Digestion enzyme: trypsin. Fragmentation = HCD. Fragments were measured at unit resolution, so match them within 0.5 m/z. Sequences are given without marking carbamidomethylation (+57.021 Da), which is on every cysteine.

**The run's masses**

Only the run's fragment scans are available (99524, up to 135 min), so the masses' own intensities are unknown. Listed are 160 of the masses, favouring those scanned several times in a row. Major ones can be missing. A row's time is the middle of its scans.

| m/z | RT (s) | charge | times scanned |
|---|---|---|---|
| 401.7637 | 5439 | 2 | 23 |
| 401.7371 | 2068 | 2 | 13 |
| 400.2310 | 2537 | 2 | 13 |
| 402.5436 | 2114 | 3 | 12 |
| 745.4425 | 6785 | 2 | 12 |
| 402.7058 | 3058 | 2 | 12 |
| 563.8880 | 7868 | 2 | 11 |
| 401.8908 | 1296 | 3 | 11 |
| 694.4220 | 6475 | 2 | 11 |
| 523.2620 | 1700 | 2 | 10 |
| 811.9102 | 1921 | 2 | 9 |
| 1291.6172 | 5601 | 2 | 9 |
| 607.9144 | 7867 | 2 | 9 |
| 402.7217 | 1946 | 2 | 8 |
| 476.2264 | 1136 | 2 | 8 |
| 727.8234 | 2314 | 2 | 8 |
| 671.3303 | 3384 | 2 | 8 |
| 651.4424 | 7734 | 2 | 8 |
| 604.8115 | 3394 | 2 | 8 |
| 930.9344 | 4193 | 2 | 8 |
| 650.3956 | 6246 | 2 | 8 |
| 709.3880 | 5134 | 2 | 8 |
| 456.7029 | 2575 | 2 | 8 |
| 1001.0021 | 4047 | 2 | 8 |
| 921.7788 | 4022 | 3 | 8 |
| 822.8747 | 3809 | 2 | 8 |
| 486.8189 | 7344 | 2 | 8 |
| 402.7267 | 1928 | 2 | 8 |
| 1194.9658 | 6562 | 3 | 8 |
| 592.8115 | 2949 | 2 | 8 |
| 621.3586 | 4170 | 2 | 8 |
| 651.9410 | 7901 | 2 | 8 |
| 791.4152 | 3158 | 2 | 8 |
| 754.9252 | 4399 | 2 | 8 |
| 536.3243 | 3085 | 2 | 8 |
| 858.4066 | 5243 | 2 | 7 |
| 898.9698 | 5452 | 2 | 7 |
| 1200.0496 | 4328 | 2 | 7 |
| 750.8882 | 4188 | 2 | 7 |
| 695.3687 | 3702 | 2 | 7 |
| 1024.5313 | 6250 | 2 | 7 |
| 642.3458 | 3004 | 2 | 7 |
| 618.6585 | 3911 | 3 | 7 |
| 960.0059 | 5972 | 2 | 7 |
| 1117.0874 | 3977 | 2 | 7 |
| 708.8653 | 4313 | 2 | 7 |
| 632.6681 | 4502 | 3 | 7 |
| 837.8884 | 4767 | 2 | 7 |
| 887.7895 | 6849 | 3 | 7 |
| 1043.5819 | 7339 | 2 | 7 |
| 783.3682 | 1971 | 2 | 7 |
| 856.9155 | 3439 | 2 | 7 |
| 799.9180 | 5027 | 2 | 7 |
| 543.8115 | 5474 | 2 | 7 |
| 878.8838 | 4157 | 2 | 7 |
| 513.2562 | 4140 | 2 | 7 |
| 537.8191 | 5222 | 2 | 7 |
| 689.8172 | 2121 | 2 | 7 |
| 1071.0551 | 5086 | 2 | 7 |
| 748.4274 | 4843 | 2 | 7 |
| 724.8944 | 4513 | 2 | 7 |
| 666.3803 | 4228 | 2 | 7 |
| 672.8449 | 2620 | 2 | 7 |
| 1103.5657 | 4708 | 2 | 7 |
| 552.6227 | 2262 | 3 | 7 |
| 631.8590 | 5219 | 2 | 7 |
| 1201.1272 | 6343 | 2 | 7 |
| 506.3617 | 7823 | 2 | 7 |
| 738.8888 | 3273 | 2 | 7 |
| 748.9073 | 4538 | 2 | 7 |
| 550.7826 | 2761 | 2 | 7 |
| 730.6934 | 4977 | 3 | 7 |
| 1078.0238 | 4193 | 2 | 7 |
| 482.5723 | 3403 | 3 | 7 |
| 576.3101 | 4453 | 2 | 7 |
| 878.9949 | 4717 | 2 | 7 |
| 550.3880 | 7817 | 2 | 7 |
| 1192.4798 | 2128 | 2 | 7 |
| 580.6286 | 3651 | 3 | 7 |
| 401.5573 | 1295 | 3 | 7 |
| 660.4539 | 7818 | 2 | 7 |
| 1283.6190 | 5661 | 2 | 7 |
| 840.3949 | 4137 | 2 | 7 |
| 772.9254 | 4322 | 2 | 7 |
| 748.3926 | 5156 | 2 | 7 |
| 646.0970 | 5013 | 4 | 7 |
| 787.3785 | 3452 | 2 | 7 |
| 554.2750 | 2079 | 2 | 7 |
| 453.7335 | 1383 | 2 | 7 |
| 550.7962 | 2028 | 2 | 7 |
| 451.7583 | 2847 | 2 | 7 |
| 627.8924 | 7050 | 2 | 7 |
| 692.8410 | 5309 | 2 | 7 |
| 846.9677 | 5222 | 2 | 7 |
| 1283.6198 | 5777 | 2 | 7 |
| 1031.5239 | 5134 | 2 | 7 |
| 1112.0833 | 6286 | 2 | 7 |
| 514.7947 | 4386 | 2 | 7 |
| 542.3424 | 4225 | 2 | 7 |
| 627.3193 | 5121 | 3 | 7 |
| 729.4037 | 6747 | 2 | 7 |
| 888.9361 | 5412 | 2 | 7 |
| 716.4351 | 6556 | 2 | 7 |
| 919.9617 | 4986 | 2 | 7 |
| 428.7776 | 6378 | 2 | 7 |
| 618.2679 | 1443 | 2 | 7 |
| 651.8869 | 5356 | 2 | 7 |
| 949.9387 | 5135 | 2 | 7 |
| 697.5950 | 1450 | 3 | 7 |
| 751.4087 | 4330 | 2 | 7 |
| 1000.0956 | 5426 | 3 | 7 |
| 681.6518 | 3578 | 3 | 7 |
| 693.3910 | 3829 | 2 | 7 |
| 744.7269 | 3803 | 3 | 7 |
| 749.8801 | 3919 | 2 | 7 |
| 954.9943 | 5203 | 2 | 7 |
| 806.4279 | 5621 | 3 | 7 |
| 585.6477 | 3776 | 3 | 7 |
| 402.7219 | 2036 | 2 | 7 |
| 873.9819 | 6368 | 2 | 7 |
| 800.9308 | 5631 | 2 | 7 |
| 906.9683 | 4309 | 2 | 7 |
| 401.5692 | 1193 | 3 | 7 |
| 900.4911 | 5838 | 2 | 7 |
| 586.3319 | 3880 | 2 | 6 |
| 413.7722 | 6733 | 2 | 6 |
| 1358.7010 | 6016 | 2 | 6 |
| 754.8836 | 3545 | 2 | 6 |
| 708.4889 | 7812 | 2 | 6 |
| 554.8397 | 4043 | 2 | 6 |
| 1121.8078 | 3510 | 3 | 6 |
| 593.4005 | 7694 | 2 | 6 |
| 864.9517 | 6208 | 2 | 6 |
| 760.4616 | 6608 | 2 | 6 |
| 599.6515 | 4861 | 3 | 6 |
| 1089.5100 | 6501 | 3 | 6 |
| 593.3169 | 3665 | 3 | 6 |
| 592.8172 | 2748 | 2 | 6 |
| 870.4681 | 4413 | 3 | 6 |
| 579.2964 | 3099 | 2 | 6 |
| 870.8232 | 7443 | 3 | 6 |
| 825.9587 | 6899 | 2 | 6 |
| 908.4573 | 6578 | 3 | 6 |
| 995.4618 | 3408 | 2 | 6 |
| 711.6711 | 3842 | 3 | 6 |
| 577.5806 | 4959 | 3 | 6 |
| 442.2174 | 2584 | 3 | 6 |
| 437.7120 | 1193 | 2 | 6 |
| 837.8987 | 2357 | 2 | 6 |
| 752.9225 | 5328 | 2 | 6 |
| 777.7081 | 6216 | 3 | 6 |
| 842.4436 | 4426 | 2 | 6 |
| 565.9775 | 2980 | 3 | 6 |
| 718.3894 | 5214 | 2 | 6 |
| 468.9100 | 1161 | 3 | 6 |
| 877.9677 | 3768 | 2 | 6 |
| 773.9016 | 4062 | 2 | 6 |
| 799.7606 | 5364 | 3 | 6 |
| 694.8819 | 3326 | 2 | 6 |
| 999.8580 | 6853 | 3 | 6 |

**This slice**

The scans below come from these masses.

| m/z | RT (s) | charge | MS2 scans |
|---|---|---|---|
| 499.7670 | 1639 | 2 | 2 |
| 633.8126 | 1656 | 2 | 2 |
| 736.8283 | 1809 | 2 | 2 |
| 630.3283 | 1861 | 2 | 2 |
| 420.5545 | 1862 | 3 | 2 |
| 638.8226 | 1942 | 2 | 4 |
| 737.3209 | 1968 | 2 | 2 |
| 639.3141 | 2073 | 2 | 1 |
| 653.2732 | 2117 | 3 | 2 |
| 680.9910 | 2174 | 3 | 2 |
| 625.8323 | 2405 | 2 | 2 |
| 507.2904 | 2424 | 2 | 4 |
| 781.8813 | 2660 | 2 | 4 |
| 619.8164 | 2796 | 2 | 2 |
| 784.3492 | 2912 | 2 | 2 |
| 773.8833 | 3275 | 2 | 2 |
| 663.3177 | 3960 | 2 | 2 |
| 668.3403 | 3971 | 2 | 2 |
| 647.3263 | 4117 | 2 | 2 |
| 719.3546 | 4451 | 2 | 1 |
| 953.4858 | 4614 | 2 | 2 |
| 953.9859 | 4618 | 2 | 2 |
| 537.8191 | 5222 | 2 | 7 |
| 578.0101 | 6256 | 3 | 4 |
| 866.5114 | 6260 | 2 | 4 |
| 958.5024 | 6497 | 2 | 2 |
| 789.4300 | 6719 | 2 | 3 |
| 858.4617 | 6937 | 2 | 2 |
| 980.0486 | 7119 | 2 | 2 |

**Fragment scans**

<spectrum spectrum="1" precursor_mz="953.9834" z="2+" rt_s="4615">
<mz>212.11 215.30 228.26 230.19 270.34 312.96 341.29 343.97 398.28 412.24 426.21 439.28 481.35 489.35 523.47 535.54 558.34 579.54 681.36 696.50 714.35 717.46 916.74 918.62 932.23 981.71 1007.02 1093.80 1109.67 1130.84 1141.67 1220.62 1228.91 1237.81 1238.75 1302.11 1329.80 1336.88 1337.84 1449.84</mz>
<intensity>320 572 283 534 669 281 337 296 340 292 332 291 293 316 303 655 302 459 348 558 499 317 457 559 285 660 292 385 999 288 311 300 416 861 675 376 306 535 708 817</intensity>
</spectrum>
Leading candidate: GVATQLVQEGNLQEYTR selected as M+1 (tentative, 55%); or GVATQ(+0.98)LVQEGNLQEYTR (speculative, 15%)
A deamidated peptide is hard to tell from a heavier isotope of the unmodified one.
Annotation (first sequence): y5 = 696.50, y9 = 1109.67, y10 = 1237.81, y11 = 1336.88, y12 = 1449.84, b3 = 228.26, y10-NH3 = 1220.62, y3 or b5-H2O = 439.28, y10 isotope = 1238.75

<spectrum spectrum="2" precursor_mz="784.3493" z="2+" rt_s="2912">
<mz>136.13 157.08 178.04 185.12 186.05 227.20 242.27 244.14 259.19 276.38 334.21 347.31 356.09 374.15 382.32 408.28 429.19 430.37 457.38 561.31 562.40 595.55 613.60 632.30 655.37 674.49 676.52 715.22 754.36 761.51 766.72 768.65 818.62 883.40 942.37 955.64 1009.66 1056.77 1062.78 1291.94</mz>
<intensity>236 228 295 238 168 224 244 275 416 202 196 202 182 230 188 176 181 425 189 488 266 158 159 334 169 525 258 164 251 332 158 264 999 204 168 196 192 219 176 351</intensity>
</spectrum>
Leading candidate: EM(+15.99)DDNEGSLTLATR (firm, 99%)
Annotation: y2 = 276.38, y3 = 347.31, y5 = 561.31, y6 = 674.49, y7 = 761.51, y8 = 818.62, y12 = 1291.94, y1-H2O = 157.08, b2-H2O = 259.19, b3-H2O = 374.15

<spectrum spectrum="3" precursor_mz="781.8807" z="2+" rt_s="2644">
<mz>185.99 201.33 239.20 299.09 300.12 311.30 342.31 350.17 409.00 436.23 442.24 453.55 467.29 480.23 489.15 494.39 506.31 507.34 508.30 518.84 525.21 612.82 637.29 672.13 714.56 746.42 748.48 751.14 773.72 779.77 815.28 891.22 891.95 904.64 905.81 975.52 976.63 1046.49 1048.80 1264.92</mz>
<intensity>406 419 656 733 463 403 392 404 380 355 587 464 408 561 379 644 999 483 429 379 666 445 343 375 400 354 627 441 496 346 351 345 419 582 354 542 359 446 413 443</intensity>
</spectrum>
Leading candidate: IGQM(+15.99)AAAGVIEPM(+15.99)DK (firm, 99%)
Annotation: y3 = 409.00, y4 = 506.31, y6 = 748.48, y8 = 904.64, y9 = 975.52, y10 = 1046.49, y12 = 1264.92, b3 = 299.09, y8 isotope = 905.81, y9 isotope = 976.63

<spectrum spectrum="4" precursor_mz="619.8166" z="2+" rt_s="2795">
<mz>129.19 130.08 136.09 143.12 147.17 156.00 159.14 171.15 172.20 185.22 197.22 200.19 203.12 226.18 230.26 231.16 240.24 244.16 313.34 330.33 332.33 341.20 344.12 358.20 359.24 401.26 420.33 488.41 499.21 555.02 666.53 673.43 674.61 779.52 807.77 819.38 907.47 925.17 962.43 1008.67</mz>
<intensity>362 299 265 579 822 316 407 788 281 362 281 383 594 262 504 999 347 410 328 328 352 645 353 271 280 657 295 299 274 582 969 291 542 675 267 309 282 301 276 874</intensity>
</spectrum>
Leading candidate: TETQIYENIK (firm, 99%)
Annotation: y1 = 147.17, y5 = 666.53, y6 = 779.52, y7 = 907.47, y8 = 1008.67, b2 = 231.16, b3 = 332.33, y1-H2O = 129.19, b8-NH3 = 962.43, a2 = 203.12, imm Y = 136.09

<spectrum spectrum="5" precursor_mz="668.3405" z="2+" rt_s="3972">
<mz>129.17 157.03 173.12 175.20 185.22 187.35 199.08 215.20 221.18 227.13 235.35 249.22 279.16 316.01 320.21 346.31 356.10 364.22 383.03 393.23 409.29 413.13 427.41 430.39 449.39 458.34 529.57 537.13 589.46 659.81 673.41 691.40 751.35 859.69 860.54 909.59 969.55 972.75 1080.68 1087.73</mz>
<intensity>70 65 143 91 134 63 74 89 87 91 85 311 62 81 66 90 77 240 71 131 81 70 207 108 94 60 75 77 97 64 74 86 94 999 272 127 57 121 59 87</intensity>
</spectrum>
Leading candidate: M(+15.99)TDLPAGNVVFR (good, 90%)
Annotation: y1 = 175.20, y6 = 691.40, y8 = 859.69, y8^2+ = 430.39, y9 = 972.75, y10 = 1087.73, b2 = 249.22, b3 = 364.22, y6-H2O = 673.41, a2 = 221.18, a4 = 449.39, b3-H2O or y6^2+ = 346.31, y8 isotope = 860.54

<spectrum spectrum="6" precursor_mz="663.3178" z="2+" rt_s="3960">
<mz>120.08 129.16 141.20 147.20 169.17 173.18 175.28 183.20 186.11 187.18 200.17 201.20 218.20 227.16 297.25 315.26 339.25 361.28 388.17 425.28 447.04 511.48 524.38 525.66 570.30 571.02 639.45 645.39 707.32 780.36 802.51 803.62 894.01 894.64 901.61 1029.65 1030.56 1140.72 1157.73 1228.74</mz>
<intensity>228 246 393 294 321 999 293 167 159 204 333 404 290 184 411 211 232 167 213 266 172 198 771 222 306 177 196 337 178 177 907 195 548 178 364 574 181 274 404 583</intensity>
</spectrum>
Leading candidate: PAQQVYDYWR (firm, 99%)
Annotation: y1 = 175.28, y2 = 361.28, y4 = 639.45, y5 = 802.51, y6 = 901.61, y7 = 1029.65, y8 = 1157.73, y9 = 1228.74, b2 = 169.17, b3 = 297.25, b4 = 425.28, y8-NH3 = 1140.72, a2 = 141.20, y3 or b5 = 524.38, y5 isotope = 803.62, y7 isotope = 1030.56

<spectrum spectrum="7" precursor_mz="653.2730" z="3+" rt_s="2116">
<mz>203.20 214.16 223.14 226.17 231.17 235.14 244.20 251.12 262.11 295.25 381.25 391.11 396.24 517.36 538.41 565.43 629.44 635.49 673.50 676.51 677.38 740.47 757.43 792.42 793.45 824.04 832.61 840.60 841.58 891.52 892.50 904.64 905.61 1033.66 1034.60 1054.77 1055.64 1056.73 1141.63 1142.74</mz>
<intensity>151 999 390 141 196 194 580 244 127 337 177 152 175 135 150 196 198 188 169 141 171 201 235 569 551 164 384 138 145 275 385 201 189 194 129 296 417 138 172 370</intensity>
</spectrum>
Leading candidate: FM(+15.99)NESDGQEFQM(+15.99)THPK (firm, 99%)
Annotation: y2 = 244.20, y5 = 629.44, y6 = 757.43, y7 = 904.64, y8 = 1033.66, y14^2+ = 832.61, b2 = 295.25, b4 = 538.41, y3 or a3 = 381.25, y8^2+ or y13^3+ = 517.36, b6 or y6-NH3 = 740.47, y8 isotope = 1034.60

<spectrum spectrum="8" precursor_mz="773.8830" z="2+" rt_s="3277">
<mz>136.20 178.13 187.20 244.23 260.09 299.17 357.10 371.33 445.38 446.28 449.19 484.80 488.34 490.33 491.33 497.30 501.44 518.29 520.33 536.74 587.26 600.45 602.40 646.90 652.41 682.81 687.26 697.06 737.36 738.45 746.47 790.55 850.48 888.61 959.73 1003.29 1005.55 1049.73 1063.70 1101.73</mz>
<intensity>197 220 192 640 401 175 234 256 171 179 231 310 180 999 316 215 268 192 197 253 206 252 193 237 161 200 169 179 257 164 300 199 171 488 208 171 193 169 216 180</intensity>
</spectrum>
Against scan 3, the neutral mass is about 16.00 Da lighter. Shared peaks include that scan's b3. Shifted by that mass: that scan's y4 to 490.33, y8 to 888.61, y9 to 959.73.
Leading candidate: IGQM(+15.99)AAAGVIEPMDK (good, 90%)
Annotation: y4 = 490.33, y8 = 888.61, y9 = 959.73, y11 = 1101.73, b3 = 299.17, b4 = 446.28, y2-H2O = 244.23, y5-NH3 = 602.40, y4 isotope = 491.33

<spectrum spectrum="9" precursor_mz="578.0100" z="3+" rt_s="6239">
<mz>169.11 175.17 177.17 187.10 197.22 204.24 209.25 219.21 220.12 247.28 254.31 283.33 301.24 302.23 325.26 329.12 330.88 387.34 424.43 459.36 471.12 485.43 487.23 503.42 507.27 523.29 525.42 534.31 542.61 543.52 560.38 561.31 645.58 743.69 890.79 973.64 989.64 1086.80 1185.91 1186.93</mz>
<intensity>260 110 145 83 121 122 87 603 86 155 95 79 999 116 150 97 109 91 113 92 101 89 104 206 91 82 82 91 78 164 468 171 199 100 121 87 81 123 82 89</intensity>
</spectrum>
Leading candidate: FVPVGAVVHALELVPGK (good, 90%)
Annotation: y2 = 204.24, y3 = 301.24, y13^2+ = 645.58, y15^2+ = 743.69, b2 = 247.28, y2-NH3 = 187.10, y3-H2O = 283.33, a2 = 219.21

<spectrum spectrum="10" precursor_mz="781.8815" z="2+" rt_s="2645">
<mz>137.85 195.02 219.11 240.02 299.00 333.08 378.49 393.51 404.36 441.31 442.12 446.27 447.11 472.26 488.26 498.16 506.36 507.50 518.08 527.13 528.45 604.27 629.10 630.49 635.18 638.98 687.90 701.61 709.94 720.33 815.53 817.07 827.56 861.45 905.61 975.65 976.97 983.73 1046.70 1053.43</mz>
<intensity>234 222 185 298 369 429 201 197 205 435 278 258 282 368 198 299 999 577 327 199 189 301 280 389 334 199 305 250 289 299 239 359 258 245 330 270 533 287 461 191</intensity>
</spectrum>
The same precursor as scan 3 and at about the same time. Recurring here: scan 3's b3, y4, y9 and y10.
Leading candidate: IGQM(+15.99)AAAGVIEPM(+15.99)DK (firm, 99%)
Annotation: y4 = 506.36, y5 = 635.18, y9 = 975.65, y10 = 1046.70, b3 = 299.00, b4 = 446.27, b9 = 815.53, y4-H2O or y9^2+ = 488.26

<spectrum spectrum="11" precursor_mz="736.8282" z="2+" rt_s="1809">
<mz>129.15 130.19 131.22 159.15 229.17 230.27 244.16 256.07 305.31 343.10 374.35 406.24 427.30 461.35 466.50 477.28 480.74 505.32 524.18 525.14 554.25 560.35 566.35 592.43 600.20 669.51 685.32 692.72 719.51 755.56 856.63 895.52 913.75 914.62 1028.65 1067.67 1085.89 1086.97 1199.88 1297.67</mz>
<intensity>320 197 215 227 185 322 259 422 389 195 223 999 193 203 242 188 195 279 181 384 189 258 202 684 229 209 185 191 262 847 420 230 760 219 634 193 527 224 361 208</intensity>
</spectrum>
Leading candidate: ASDNGDGTYSVTGTK (firm, 99%)
Annotation: y3 = 305.31, y4 = 406.24, y5 = 505.32, y6 = 592.43, y7 = 755.56, y8 = 856.63, y9 = 913.75, y10 = 1028.65, y11 = 1085.89, y12 = 1199.88, b2 = 159.15, b6 = 560.35, b11 = 1067.67, y1-H2O = 129.15, y2-H2O = 230.27, y9-H2O = 895.52, y13-NH3 = 1297.67, y14-H2O^2+ = 692.72, b3-H2O = 256.07, b5-H2O = 427.30, a2 = 131.22, b7-NH3 or y12^2+ = 600.20, y9 isotope = 914.62, y11 isotope = 1086.97

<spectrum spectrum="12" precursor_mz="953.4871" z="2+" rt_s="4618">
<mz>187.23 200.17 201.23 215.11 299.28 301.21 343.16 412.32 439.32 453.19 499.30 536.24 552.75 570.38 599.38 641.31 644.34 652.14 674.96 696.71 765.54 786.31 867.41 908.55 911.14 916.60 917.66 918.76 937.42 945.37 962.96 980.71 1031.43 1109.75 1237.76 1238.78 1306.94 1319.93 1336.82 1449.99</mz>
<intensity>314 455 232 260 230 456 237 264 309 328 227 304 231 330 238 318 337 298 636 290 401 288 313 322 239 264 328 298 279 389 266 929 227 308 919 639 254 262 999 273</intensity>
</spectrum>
Leading candidate: GVATQLVQEGNLQEYTR (good, 90%)
Annotation: y3 = 439.32, y5 = 696.71, y8 = 980.71, y9 = 1109.75, y10 = 1237.76, y11 = 1336.82, y12 = 1449.99, b6 = 570.38, y11-NH3 = 1319.93, b9-H2O = 908.55, a3 = 200.17, y10 isotope = 1238.78

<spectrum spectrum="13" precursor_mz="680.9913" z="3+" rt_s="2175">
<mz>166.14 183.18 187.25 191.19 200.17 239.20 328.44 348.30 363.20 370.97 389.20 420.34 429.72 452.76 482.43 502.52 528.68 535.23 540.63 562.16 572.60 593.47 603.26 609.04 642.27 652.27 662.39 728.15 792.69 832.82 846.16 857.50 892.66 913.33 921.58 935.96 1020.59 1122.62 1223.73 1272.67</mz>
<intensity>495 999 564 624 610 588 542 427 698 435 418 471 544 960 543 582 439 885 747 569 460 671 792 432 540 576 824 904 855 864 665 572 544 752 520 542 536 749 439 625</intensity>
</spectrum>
Leading candidate: AQQLQAEHDQALDTETSR (good, 90%)
Annotation: y3 = 363.20, y5 = 593.47, y8 = 892.66, y9 = 1020.59, y11 = 1272.67, y15^2+ = 857.50, y16^2+ = 921.58, b2 = 200.17

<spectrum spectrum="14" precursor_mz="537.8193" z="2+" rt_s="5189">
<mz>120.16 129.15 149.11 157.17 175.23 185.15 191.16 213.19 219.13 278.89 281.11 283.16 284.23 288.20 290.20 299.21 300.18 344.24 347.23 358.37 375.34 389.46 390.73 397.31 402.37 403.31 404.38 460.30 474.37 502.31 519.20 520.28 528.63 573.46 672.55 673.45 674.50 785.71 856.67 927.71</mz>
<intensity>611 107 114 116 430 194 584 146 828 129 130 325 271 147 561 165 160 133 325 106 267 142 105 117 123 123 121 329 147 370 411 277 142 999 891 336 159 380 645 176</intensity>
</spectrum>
Leading candidate: FAALVILGDR (firm, 99%)
Annotation: y1 = 175.23, y2 = 290.20, y3 = 347.23, y4 = 460.30, y5 = 573.46, y6 = 672.55, y7 = 785.71, y8 = 856.67, y9 = 927.71, b2 = 219.13, b4 = 403.31, b5 = 502.31, y1-H2O = 157.17, a2 = 191.16, a4 = 375.34, a5 = 474.37, y6 isotope = 673.45

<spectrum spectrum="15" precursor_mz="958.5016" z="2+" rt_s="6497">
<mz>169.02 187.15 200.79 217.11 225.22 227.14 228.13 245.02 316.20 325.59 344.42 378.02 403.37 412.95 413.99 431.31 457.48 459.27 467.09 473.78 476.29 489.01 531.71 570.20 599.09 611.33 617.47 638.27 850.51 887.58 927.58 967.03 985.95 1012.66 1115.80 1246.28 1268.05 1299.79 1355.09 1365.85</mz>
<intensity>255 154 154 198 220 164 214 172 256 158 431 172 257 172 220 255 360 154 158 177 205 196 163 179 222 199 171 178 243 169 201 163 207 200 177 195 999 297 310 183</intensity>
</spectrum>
Leading candidate: TLTTAEIAADLQDAAGNLK (tentative, 60%)
Annotation: y4 = 431.31, y11 = 1115.80, y13 = 1299.79, b3 = 316.20, b6 = 617.47, a2 = 187.15

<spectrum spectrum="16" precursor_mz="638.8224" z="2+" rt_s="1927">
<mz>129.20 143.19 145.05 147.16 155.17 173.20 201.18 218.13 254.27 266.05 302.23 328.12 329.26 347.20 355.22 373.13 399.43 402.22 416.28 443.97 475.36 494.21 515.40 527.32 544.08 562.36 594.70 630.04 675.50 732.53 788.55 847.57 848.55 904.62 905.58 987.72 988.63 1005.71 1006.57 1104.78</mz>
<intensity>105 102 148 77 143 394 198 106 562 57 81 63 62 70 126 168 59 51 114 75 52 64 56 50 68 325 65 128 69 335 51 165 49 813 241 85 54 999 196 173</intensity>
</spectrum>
Leading candidate: ATVTGDGLSQEAK (firm, 99%)
Annotation: y1 = 147.16, y2 = 218.13, y3 = 347.20, y4 = 475.36, y5 = 562.36, y6 = 675.50, y7 = 732.53, y8 = 847.57, y9 = 904.62, y10 = 1005.71, y11 = 1104.78, b2 = 173.20, b4 = 373.13, y1-H2O = 129.20, y2-NH3 = 201.18, y9-H2O^2+ = 443.97, y10-H2O = 987.72, b2-H2O = 155.17, b3-H2O = 254.27, b4-H2O = 355.22, b6-H2O = 527.32, a2 = 145.05, a5 = 402.22, precursor-H2O^2+ = 630.04, y8 isotope = 848.55, y9 isotope = 905.58, y10 isotope = 1006.57

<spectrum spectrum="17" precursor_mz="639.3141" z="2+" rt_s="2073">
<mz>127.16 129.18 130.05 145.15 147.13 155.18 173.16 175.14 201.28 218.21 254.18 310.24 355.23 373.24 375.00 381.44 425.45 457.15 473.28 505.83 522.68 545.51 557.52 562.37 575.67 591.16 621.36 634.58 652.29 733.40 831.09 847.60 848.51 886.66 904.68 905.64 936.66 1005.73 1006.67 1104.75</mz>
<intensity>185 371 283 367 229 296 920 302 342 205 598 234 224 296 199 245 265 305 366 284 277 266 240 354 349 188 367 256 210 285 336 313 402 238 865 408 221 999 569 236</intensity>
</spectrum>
Leading candidate: no reliable match

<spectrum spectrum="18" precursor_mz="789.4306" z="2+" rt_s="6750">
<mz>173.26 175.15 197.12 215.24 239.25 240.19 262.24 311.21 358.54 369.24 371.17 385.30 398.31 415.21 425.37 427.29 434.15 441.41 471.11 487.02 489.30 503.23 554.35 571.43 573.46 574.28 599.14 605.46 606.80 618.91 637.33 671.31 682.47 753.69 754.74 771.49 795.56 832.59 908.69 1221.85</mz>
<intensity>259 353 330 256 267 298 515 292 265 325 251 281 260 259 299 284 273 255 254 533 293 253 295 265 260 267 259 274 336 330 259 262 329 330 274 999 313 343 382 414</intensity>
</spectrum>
Leading candidate: AVSVLEALLQTDYR (firm, 99%)
Annotation: y1 = 175.15, y4 = 554.35, y5 = 682.47, y6 = 795.56, y7 = 908.69, y10 = 1221.85, b3-H2O = 240.19, a6 = 571.43

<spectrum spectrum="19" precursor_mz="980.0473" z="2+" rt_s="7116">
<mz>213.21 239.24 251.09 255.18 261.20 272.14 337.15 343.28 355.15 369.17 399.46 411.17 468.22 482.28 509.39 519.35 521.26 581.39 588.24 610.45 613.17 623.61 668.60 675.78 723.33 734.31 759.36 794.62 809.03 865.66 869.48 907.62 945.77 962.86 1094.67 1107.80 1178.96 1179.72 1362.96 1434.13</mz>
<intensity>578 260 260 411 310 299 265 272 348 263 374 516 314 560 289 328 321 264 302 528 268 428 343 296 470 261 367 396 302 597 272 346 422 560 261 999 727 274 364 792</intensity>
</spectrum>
Leading candidate: no peptide assigned

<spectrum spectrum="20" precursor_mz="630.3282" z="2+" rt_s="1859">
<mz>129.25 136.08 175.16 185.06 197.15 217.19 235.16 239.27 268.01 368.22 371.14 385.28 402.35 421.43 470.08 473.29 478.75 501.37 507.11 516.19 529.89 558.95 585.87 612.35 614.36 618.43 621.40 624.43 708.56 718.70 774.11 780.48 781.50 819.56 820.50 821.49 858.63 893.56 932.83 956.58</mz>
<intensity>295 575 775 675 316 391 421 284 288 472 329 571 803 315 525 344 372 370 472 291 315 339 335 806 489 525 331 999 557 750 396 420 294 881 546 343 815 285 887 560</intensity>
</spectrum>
Leading candidate: AGTPYRPDNLR (firm, 99%)
Annotation: y1 = 175.16, y3 = 402.35, y5 = 614.36, y8^2+ = 516.19, b2 = 129.25, b8 = 858.63, precursor-H2O^2+ = 621.40, imm Y = 136.08

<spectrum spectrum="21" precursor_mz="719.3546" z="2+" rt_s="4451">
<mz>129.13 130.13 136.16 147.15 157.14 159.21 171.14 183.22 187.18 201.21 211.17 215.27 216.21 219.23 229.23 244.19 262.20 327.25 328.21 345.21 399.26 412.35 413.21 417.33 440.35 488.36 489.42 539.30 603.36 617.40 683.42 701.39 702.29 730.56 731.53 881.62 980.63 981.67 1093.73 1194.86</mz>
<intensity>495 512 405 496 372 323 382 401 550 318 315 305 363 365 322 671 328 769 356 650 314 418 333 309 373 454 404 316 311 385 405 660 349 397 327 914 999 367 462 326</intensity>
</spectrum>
Leading candidate: GWTIVYDDAGNVK (firm, 99%)
Annotation: y1 = 147.15, y4 = 417.33, y5 = 488.36, y6 = 603.36, y8 = 881.62, y9 = 980.63, y10 = 1093.73, y11 = 1194.86, b2 = 244.19, b3 = 345.21, y1-H2O = 129.13, b3-H2O = 327.25, b4-H2O = 440.35, a2 = 216.21, imm Y = 136.16, imm W = 159.21, y9 isotope = 981.67

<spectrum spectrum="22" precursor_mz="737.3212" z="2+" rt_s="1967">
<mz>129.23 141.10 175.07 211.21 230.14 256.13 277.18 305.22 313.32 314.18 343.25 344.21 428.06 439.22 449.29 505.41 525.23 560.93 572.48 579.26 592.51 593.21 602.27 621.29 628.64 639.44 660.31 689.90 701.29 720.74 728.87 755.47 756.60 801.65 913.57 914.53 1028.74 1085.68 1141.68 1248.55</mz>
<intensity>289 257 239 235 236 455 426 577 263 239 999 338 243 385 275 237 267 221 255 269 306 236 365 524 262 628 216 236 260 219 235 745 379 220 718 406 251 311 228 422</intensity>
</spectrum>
Compared with scan 11, the neutral mass is about 0.99 Da heavier. Recurring here: that scan's y3, y5, y6, y7, y9, y10 and y11.
Leading candidate: ASDN(+0.98)GDGTYSVTGTK (firm, 98%)
Annotation: y3 = 305.22, y5 = 505.41, y6 = 592.51, y7 = 755.47, y9 = 913.57, y10 = 1028.74, y11 = 1085.68, y1-H2O = 129.23, b2-H2O = 141.10, b3-H2O = 256.13, b8-H2O = 701.29, y7 isotope = 756.60, y9 isotope = 914.53

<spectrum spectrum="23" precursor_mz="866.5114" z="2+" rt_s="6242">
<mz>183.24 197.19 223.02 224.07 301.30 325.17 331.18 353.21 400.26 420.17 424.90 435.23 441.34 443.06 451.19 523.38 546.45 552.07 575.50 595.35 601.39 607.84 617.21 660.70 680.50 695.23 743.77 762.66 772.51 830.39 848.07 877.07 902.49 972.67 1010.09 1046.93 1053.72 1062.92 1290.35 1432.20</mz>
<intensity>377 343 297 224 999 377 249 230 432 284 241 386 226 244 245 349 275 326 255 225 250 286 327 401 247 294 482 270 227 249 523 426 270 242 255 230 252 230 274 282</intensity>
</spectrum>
Leading candidate: FVPVGAVVHALELVPGK (good, 90%)
Annotation: y3 = 301.30, y4 = 400.26, y10 = 1062.92, y12^2+ = 617.21, y14^2+ = 695.23, y15^2+ = 743.77, b4 = 443.06

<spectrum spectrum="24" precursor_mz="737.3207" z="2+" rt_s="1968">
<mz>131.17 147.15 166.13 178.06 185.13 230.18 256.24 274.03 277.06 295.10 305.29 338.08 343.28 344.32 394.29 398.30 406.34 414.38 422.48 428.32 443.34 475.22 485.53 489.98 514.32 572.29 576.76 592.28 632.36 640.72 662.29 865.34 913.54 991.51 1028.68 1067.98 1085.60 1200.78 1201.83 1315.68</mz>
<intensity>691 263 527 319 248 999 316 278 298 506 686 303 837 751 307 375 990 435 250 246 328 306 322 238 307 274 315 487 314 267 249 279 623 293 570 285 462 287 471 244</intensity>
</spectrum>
The same precursor as scan 22 and at about the same time. The peaks in common include scan 22's y3, y6, y9, y10 and y11.
Leading candidate: ASDN(+0.98)GDGTYSVTGTK (firm, 98%)
Annotation: y1 = 147.15, y3 = 305.29, y4 = 406.34, y6 = 592.28, y9 = 913.54, y10 = 1028.68, y11 = 1085.60, y12 = 1200.78, y13 = 1315.68, b3 = 274.03, b3-H2O = 256.24, b5-H2O = 428.32, b9-NH3 = 865.34, a2 = 131.17

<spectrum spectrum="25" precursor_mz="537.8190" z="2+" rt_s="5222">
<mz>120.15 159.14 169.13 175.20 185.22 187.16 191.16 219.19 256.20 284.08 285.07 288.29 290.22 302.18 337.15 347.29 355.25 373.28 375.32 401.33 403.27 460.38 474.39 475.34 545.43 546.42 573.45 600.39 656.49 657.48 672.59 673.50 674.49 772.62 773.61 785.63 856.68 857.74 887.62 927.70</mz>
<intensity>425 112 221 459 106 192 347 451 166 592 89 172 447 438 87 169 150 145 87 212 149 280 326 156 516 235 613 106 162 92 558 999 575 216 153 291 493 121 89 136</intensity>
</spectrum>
Same precursor as scan 14. The peaks in common include scan 14's b4, y1, y3, y4, y5, y6, y8 and y9.
Leading candidate: FAALVILGDR (firm, 99%)
Annotation: y1 = 175.20, y3 = 347.29, y4 = 460.38, y5 = 573.45, y6 = 672.59, y8 = 856.68, y9 = 927.70, b2 = 219.19, b4 = 403.27, a2 = 191.16, a4 = 375.32, y2 or b3 = 290.22, y7 or b8 = 785.63, y8 isotope = 857.74

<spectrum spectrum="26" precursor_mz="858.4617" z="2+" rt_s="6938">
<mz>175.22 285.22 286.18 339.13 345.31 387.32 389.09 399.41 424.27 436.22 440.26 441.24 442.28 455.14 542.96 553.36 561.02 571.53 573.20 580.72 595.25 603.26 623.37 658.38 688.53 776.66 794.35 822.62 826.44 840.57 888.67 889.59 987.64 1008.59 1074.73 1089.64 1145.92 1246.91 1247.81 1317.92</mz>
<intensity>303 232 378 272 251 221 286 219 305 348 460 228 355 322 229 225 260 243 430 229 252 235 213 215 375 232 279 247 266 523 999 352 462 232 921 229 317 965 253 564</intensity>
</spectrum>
Leading candidate: GLDLATASVSLVEDVAR (firm, 99%)
Annotation: y1 = 175.22, y3 = 345.31, y6 = 688.53, y8 = 888.67, y9 = 987.64, y10 = 1074.73, y11 = 1145.92, y12 = 1246.91, y13 = 1317.92, b3 = 286.18, b4 = 399.41, b6 = 571.53, b6-H2O = 553.36, y8 isotope = 889.59, y12 isotope = 1247.81

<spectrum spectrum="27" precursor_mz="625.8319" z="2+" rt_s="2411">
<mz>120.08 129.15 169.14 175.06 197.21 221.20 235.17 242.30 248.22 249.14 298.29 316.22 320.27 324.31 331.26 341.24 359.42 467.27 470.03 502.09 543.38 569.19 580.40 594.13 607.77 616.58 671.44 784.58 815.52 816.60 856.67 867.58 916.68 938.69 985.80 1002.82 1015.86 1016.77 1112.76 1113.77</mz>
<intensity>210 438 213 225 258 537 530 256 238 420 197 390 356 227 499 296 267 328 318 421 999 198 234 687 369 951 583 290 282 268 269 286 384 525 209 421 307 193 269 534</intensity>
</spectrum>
Leading candidate: TFAM(+15.99)IKPDGVR (firm, 99%)
Annotation: y1 = 175.06, y3 = 331.26, y5 = 543.38, y6 = 671.44, y7 = 784.58, y9^2+ = 502.09, b2 = 249.14, b3 = 320.27, b4 = 467.27, b5 = 580.40, a2 = 221.20, precursor-H2O^2+ = 616.58, imm F = 120.08

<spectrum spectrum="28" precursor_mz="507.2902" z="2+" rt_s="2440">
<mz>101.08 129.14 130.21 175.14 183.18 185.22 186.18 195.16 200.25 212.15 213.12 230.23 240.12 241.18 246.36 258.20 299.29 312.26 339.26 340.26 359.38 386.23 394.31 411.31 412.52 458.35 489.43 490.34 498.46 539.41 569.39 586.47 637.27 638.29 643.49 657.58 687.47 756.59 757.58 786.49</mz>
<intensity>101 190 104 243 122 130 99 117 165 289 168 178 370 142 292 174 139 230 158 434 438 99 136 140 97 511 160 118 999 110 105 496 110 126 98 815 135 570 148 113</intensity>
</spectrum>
Leading candidate: QEVAQVLAR (firm, 99%)
Annotation: y1 = 175.14, y2 = 246.36, y3 = 359.38, y4 = 458.35, y5 = 586.47, y6 = 657.58, y7 = 756.59, b2 = 258.20, y5-NH3 = 569.39, b2-H2O = 240.12, b3-H2O = 339.26, b3-NH3 = 340.26, b4-NH3 = 411.31, b5-NH3 = 539.41, a1 = 101.08, a2 = 230.23, precursor-H2O^2+ = 498.46, y7 isotope = 757.58

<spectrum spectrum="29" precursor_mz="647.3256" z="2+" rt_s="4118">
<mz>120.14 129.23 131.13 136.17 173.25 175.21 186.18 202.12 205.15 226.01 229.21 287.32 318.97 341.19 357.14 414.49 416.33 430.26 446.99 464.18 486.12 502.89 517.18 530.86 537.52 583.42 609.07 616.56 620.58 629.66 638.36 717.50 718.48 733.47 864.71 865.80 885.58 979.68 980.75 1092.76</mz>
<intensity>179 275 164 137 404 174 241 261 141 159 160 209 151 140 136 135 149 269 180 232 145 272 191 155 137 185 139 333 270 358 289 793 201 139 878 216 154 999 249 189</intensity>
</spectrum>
Leading candidate: SGGLDFTAEQLR (firm, 99%)
Annotation: y1 = 175.21, y3 = 416.33, y5 = 616.56, y6 = 717.50, y7 = 864.71, y8 = 979.68, y9 = 1092.76, b3 = 202.12, b5 = 430.26, a4 = 287.32, precursor-H2O^2+ = 638.36, imm F = 120.14, y6 isotope = 718.48, y7 isotope = 865.80, y8 isotope = 980.75

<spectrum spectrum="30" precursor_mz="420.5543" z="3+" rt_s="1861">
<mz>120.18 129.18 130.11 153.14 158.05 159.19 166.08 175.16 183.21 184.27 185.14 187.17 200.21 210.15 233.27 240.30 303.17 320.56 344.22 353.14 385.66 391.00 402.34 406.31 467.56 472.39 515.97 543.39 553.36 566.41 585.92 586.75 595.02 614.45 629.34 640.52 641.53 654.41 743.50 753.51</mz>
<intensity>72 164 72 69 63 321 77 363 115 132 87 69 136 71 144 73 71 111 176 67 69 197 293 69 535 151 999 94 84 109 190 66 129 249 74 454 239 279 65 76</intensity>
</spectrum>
The same neutral mass as scan 20, in a different charge state and at about the same time. Recurring here: scan 20's b2, y1, y3, y5 and y8^2+.
Leading candidate: AGTPYRPDNLR (firm, 99%)
Annotation: y1 = 175.16, y3 = 402.34, y5 = 614.45, y6^2+ = 385.66, y7^2+ = 467.56, y8^2+ = 515.97, y9^2+ = 566.41, y10^2+ = 595.02, b2 = 129.18, b7 = 743.50, b10^2+ = 543.39, y6-NH3 = 753.51, y10-H2O^2+ = 585.92, b5-H2O = 472.39, b6-NH3 = 629.34

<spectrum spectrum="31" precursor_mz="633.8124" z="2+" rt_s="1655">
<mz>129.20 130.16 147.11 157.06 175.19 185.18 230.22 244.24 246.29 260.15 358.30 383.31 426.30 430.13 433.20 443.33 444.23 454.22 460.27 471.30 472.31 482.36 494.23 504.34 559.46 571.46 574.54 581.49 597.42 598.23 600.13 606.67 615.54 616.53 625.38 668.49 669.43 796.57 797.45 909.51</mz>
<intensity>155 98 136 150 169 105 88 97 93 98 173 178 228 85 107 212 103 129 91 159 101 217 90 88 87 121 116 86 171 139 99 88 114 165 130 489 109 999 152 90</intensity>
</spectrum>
Leading candidate: AGDNIQADVHAR (firm, 99%)
Annotation: y1 = 175.19, y2 = 246.29, y3 = 383.31, y4 = 482.36, y5 = 597.42, y6 = 668.49, y7 = 796.57, y8 = 909.51, b2 = 129.20, b3 = 244.24, b4 = 358.30, b5 = 471.30, b5-NH3 = 454.22, a5 = 443.33, y6 isotope = 669.43, y7 isotope = 797.45

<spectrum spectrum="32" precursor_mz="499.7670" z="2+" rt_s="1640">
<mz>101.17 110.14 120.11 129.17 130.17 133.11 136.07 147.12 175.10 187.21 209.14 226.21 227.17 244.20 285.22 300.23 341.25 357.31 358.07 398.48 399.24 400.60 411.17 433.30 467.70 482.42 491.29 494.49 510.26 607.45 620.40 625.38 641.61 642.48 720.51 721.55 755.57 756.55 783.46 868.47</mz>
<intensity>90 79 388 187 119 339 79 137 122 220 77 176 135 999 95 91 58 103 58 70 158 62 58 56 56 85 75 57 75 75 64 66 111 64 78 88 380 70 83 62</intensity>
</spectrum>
Leading candidate: DQNGQVIPK (firm, 99%)
Annotation: y1 = 147.12, y3 = 357.31, y6 = 641.61, y7 = 755.57, y1-H2O = 129.17, b3-NH3 = 341.25, b6-NH3 = 625.38, b2-H2O or y2-H2O = 226.21, b2 or y2 = 244.20, y7 isotope = 756.55

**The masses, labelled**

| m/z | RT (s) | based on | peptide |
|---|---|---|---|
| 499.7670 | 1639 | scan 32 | DQNGQVIPK |
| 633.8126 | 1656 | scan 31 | AGDNIQADVHAR |
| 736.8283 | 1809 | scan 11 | ASDNGDGTYSVTGTK |
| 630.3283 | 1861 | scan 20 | AGTPYRPDNLR |
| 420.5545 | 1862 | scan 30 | AGTPYRPDNLR |
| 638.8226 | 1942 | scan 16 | ATVTGDGLSQEAK |
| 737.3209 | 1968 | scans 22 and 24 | ASDN(+0.98)GDGTYSVTGTK |
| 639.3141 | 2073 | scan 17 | unknown |
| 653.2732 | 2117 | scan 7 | FM(+15.99)NESDGQEFQM(+15.99)THPK |
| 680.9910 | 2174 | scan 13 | AQQLQAEHDQALDTETSR |
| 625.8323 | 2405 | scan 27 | TFAM(+15.99)IKPDGVR |
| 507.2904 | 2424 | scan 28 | QEVAQVLAR |
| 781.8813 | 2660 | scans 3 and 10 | IGQM(+15.99)AAAGVIEPM(+15.99)DK |
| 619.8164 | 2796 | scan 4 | TETQIYENIK |
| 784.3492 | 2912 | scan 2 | EM(+15.99)DDNEGSLTLATR |
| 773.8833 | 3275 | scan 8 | IGQM(+15.99)AAAGVIEPMDK |
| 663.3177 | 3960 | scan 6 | PAQQVYDYWR |
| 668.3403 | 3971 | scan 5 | M(+15.99)TDLPAGNVVFR |
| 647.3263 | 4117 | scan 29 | SGGLDFTAEQLR |
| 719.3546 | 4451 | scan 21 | GWTIVYDDAGNVK |
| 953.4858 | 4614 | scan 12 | GVATQLVQEGNLQEYTR |
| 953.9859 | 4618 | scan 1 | GVATQLVQEGNLQEYTR selected as M+1 (uncertain) |
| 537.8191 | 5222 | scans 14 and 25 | FAALVILGDR |
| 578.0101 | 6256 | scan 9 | FVPVGAVVHALELVPGK |
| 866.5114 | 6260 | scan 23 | FVPVGAVVHALELVPGK |
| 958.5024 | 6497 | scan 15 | TLTTAEIAADLQDAAGNLK (uncertain) |
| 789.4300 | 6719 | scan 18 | AVSVLEALLQTDYR |
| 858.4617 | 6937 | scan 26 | GLDLATASVSLVEDVAR |
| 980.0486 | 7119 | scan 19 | unknown |